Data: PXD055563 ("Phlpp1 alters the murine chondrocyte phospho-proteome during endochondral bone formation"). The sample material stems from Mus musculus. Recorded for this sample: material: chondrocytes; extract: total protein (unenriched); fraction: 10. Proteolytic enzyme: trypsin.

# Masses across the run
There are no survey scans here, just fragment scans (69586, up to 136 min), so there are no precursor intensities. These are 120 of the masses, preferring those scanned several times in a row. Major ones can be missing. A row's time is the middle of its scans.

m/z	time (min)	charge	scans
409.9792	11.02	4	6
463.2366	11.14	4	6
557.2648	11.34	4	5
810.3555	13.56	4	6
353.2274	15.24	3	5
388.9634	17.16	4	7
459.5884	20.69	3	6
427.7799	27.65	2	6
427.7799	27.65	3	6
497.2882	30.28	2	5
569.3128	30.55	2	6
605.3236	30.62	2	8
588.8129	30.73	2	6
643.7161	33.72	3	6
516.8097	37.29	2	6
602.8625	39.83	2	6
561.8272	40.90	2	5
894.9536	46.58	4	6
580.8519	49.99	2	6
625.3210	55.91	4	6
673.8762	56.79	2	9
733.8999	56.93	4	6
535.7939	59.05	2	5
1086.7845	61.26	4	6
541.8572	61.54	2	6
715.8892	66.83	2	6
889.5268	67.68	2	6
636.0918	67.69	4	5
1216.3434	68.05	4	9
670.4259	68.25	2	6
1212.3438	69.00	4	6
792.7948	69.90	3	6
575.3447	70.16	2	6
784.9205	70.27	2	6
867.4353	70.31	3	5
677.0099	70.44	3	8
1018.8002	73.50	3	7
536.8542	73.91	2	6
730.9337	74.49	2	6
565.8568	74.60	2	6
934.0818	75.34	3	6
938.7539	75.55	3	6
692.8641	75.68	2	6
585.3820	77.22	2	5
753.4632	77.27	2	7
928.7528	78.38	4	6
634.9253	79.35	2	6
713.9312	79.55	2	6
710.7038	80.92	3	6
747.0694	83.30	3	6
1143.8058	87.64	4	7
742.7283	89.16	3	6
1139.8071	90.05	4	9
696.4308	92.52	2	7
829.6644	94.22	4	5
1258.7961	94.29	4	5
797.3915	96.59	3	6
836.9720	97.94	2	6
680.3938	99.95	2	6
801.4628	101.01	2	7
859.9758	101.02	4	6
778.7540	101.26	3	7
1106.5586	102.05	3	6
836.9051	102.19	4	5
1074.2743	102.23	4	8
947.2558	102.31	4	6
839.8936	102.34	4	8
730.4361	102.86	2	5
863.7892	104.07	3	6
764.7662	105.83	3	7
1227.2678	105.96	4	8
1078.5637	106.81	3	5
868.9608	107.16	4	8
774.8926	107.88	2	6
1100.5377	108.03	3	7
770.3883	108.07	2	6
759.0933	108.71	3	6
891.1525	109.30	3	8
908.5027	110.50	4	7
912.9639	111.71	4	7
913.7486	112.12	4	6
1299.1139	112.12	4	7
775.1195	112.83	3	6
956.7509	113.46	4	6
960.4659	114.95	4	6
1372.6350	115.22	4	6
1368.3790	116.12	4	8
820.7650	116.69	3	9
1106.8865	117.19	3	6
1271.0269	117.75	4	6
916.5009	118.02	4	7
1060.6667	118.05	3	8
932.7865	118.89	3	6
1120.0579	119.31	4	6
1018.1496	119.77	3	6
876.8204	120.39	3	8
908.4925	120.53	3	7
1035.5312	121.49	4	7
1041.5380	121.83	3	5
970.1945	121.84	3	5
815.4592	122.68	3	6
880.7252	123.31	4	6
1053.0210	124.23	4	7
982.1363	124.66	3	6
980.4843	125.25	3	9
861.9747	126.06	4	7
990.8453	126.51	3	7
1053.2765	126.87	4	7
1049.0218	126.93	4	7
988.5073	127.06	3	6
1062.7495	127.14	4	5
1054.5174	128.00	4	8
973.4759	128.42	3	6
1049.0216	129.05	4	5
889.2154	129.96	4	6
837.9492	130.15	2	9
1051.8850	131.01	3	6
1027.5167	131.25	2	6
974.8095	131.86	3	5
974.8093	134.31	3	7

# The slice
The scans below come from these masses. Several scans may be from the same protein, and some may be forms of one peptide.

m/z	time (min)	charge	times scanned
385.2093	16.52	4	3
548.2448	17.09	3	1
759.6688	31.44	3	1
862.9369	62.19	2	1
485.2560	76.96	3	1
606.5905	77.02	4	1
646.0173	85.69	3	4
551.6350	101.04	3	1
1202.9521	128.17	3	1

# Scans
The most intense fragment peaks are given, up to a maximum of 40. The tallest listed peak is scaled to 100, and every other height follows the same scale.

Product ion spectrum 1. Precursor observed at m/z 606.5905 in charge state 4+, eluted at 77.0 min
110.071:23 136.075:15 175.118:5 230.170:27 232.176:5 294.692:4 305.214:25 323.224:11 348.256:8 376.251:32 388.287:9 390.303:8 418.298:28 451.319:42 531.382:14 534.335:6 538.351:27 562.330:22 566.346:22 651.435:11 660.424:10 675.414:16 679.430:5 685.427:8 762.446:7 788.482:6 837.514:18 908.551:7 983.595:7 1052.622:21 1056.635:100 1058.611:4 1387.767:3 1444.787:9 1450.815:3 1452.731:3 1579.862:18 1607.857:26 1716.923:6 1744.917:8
Fragment annotation: y1 +K[+304.2071] 451.319, y2 +D 566.346, y3 +I 679.430, b1 +[+304.2071]-L 418.298, b2 +I 531.382, b3 +E 660.424, b4 +Q 788.482, b10 1607.857, b11 +H 1744.917, a1 390.303, a10 1579.862, a11 1716.923, H immonium 110.071, Y immonium 136.075, cleaved tag 305.214
Sequence: [+304.2071]-LIEQYELREEHIDK[+304.2071]
Estimated confidence: confident
Competing matches: nothing close
Protein: Alpha-taxilin (Txlna, Q6PAM1)

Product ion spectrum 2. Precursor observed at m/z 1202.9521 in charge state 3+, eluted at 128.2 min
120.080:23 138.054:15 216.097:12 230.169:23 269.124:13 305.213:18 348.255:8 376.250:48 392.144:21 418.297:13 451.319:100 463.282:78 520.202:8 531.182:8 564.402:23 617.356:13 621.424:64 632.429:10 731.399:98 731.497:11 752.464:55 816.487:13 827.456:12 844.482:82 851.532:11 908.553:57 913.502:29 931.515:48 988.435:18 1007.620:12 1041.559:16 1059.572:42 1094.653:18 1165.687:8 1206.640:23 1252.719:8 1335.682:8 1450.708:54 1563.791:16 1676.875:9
Fragment annotation: y1 +K[+304.2071] 451.319, y2 +I 564.402, y3 +G 621.424, y4 +M 752.464, y5 +V 851.532, y6 +G 908.553, y7 +V 1007.620, y8 +S 1094.653, y9 +A 1165.687, y10 +S 1252.719, b1 +[+304.2071]-A 376.250, b2 +S 463.282, b4 +PG 617.356, b5 +N 731.399, b6 +L 844.482, b7 +S 931.515, b8 +Q 1059.572, b9 +F 1206.640, b10 +E 1335.682, b11 +D 1450.708, b12 +I 1563.791, b13 +L 1676.875, b6-NH3 827.456, b7-H2O 913.502, b8-H2O 1041.559, a1 348.255, a6 816.487, internal SQ 216.097, internal PGN 269.124, internal FED 392.144, internal QFED 520.202, F immonium 120.080, cleaved tag 305.213
Sequence: [+304.2071]-ASPGNLSQFEDILFGNNDMSASVGVMGIK[+304.2071]
Estimated confidence: confident
Competing matches: nothing close
Protein: DNA mismatch repair protein Msh2 (Msh2, P43247)

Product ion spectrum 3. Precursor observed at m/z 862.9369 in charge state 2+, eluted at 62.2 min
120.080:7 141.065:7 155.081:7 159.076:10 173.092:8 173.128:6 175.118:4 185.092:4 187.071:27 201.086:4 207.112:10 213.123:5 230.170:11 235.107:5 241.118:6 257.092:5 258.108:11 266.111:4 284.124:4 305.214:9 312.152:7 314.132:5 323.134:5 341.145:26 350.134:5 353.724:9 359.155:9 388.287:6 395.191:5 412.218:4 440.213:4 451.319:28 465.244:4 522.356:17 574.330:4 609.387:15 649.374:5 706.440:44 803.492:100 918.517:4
Fragment annotation: y1 +K[+304.2071] 451.319, y2 +A 522.356, y3 +S 609.387, y4 +P 706.440, y5 +P 803.492, y6 +D 918.517, b2 +GE 187.071, b3 +A 258.108, b4 +T 359.155, b4-H2O 341.145, b5-H2O 440.213, a2 159.076, internal AT-H2O 155.081, internal AT 173.092, internal PS 185.092, internal EA 201.086, internal SF-CO 207.112, internal SF 235.107, internal SFD 350.134, F immonium 120.080, cleaved tag 305.214
Sequence: GEATVSFDDPPSAK[+304.2071]
Estimated confidence: confident
Competing matches: nothing close
Protein: RNA-binding protein FUS (Fus, P56959)

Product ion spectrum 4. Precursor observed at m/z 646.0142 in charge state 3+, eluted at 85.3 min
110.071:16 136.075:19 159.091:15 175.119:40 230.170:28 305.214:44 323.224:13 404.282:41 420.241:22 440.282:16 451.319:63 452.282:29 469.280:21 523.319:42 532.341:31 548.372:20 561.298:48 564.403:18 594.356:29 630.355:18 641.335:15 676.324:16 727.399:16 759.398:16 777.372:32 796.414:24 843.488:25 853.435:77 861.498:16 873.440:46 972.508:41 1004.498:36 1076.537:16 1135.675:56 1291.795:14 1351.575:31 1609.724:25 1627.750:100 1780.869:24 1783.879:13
Fragment annotation: y1 +R 175.119, y5 561.298, y6 +D 676.324, y7 +T 777.372, y10 +GGI 1004.498, b1 +[+304.2071]-V 404.282, b2 +Q 532.341, b5 +DLT 861.498, b5-H2O 843.488, cleaved tag 305.214
Sequence: [+304.2071]-VQDLTAGGITDIGSER
Estimated confidence: confident
Competing matches: nothing close
Protein: Alpha-taxilin (Txlna, Q6PAM1)

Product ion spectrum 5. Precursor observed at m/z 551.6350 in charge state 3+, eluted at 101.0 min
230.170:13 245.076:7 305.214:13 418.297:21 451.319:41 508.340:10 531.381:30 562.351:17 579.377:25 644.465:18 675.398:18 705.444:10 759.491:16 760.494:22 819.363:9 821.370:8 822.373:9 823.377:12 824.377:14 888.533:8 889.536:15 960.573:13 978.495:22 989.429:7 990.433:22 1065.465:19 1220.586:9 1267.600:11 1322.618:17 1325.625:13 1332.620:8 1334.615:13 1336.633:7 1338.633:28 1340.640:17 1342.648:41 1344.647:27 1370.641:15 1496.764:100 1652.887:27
Fragment annotation: y1 +K[+304.2071] 451.319, y2 +G 508.340, y5 +WFD[+21.9819] 978.495, b4 675.398, prec 1652.887, cleaved tag 305.214
Sequence: [+304.2071]-AAIDWFDGK[+304.2071] with a sodium ion in place of a proton (+21.982 Da); the site is not settled
Estimated confidence: doubtful
Competing matches: nothing close
Protein: RNA-binding protein FUS (Fus, P56959), if the peptide is right

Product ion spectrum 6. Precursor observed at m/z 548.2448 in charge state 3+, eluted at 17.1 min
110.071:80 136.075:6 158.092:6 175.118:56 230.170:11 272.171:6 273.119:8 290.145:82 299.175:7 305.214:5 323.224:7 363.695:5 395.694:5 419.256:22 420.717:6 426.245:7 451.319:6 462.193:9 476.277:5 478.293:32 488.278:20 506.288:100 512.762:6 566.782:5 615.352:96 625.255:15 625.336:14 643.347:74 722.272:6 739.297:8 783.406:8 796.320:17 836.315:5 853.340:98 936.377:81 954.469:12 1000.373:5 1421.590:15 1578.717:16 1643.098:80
Fragment annotation: y1 +R 175.118, y2 +D 290.145, y4 +GD 462.193, y5 +Y 625.255, y6 +N 739.297, y7 +G 796.320, y8 +G 853.340, y9 +M[+15.9949] 1000.373, b2 +[+304.2071]-GG 419.256, b3 +S 506.288, b4 +H 643.347, b5^2 +M[+15.9949] 395.694, y1-NH3 158.092, y2-NH3 273.119, y6-NH3 722.272, y8-NH3 836.315, y9-CH4SO 936.377, b3-H2O 488.278, b4-H2O 625.336, b6-CH4SO 783.406, b8-CH4SO 954.469, a3 478.293, a4 615.352, H immonium 110.071, Y immonium 136.075, cleaved tag 305.214
Sequence: [+304.2071]-GGSHM[+15.9949]GGNYGDDR
Estimated confidence: confident
Competing matches: nothing close
Protein: RNA-binding protein FUS (Fus, P56959)

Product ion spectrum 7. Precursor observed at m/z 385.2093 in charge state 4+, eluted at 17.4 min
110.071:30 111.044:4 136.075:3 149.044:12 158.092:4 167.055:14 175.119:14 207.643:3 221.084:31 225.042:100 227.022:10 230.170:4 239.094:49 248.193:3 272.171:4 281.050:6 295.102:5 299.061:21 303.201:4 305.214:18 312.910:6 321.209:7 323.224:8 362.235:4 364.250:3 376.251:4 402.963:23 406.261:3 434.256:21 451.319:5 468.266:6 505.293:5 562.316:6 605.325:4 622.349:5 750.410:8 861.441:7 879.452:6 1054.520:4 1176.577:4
Fragment annotation: y1 +R 175.119, y2 +P 272.171, y5 +HGR 622.349, y7 +GA 750.410, y8 +E 879.452, b1 +[+304.2071]-E 434.256, b2 +A 505.293, b3 +G 562.316, y1-NH3 158.092, y4-NH3 468.266, y5-NH3 605.325, y8-H2O 861.441, a1 406.261, H immonium 110.071, cleaved tag 305.214
Sequence: [+304.2071]-EAGPEGAHGRPR
Estimated confidence: confident
Competing matches: nothing close
Protein: Alpha-taxilin (Txlna, Q6PAM1)

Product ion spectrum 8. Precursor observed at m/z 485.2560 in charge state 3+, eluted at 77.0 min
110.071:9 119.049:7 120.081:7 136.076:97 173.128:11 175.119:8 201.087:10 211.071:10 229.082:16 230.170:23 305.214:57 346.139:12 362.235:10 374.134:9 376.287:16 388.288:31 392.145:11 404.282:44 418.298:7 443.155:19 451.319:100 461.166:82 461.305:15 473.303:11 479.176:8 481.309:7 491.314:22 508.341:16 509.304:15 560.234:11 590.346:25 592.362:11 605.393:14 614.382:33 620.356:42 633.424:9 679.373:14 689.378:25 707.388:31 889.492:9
Fragment annotation: none made
Sequence: none found

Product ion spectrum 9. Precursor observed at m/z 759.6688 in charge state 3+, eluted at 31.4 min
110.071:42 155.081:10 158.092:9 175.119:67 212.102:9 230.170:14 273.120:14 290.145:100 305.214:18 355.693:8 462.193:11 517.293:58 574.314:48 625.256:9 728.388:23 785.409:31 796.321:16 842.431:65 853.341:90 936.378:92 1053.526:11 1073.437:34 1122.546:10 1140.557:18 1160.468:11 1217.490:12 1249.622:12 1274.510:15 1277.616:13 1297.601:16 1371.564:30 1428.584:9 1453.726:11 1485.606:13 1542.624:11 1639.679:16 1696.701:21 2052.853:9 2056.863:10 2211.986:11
Against scan 6, this peptide measures about 634.27 Da heavier. The peaks in common include that scan's y1, y2, y4, y5, y7 and y8. Shifted by that mass: that scan's b2 to 1053.526 (b10 here), b3 to 1140.557 (b11 here), b4 to 1277.616 (b12 here).
Fragment annotation: y1 +R 175.119, y2 +D 290.145, y4 +GD 462.193, y5 +Y 625.256, y7 +GN 796.321, y8 +G 853.341, b2 +[+304.2071]-PD 517.293, b3 +G 574.314, b5 +PG 728.388, b6 +G 785.409, b7 +G 842.431, b10 +PGG 1053.526, b11 +S 1140.557, b12 +H 1277.616, y1-NH3 158.092, y2-NH3 273.120, y9-CH4SO 936.378, y10-CH4SO 1073.437, y11-CH4SO 1160.468, y12-CH4SO 1217.490, y13-CH4SO 1274.510, y14-CH4SO 1371.564, y15-CH4SO 1428.584, y16-CH4SO 1485.606, y17-CH4SO 1542.624, y18-CH4SO 1639.679, y19-CH4SO 1696.701, b11-H2O 1122.546, a12 1249.622, internal GP 155.081, internal GPG 212.102, H immonium 110.071, cleaved tag 305.214
Sequence: [+304.2071]-PDGPGGGPGGSHM[+15.9949]GGNYGDDR
Estimated confidence: fairly confident
Competing matches: nothing close
Protein: RNA-binding protein FUS (Fus, P56959)

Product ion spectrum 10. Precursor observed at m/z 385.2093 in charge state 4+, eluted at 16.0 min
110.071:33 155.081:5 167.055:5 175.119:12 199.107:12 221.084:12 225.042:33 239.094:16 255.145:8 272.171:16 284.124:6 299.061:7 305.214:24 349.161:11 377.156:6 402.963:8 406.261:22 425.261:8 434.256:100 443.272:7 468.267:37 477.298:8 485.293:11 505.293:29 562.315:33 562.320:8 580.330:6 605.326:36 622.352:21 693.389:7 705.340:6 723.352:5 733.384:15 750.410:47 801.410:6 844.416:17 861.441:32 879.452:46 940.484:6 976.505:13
Same precursor as scan 7. The peaks in common include scan 7's b1, b2, b3, y1, y2, y5, y7 and y8.
Fragment annotation: y1 +R 175.119, y2 +P 272.171, y4 +GR 485.293, y5 +H 622.352, y6 +A 693.389, y7 +G 750.410, y8 +E 879.452, y9 +P 976.505, b1 +[+304.2071]-E 434.256, b2 +A 505.293, b3 +G 562.315, y2-NH3 255.145, y4-NH3 468.267, y5-NH3 605.326, y7-NH3 733.384, y8-H2O 861.441, a1 406.261, a2 477.298, internal GP 155.081, internal GPE 284.124, H immonium 110.071, cleaved tag 305.214
Sequence: [+304.2071]-EAGPEGAHGRPR
Estimated confidence: confident
Competing matches: nothing close
Protein: Alpha-taxilin (Txlna, Q6PAM1)

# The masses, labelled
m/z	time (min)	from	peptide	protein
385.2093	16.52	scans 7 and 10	[+304.2071]-EAGPEGAHGRPR	Txlna
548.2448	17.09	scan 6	[+304.2071]-GGSHM[+15.9949]GGNYGDDR	Fus
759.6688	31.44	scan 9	[+304.2071]-PDGPGGGPGGSHM[+15.9949]GGNYGDDR	Fus
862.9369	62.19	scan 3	GEATVSFDDPPSAK[+304.2071]	Fus
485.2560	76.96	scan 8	unlabelled	-
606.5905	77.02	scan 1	[+304.2071]-LIEQYELREEHIDK[+304.2071]	Txlna
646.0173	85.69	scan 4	[+304.2071]-VQDLTAGGITDIGSER	Txlna
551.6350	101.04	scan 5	[+304.2071]-AAIDWFDGK[+304.2071] plus a sodium ion in place of a proton (+21.982 Da), site not determined (only a guess)	Fus, if the peptide is right
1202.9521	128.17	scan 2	[+304.2071]-ASPGNLSQFEDILFGNNDMSASVGVMGIK[+304.2071]	Msh2

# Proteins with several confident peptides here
- Scans 1, 4, 7 and 10: 3 peptides of Alpha-taxilin (Txlna, Q6PAM1). These scans cover residues 24-35, 312-325 and 485-500 of its 554 residues.
- Scans 3, 6 and 9: 3 peptides of RNA-binding protein FUS (Fus, P56959). These scans cover residues 328-341 and 445-465 of its 518 residues. Scan 5 may belong here too.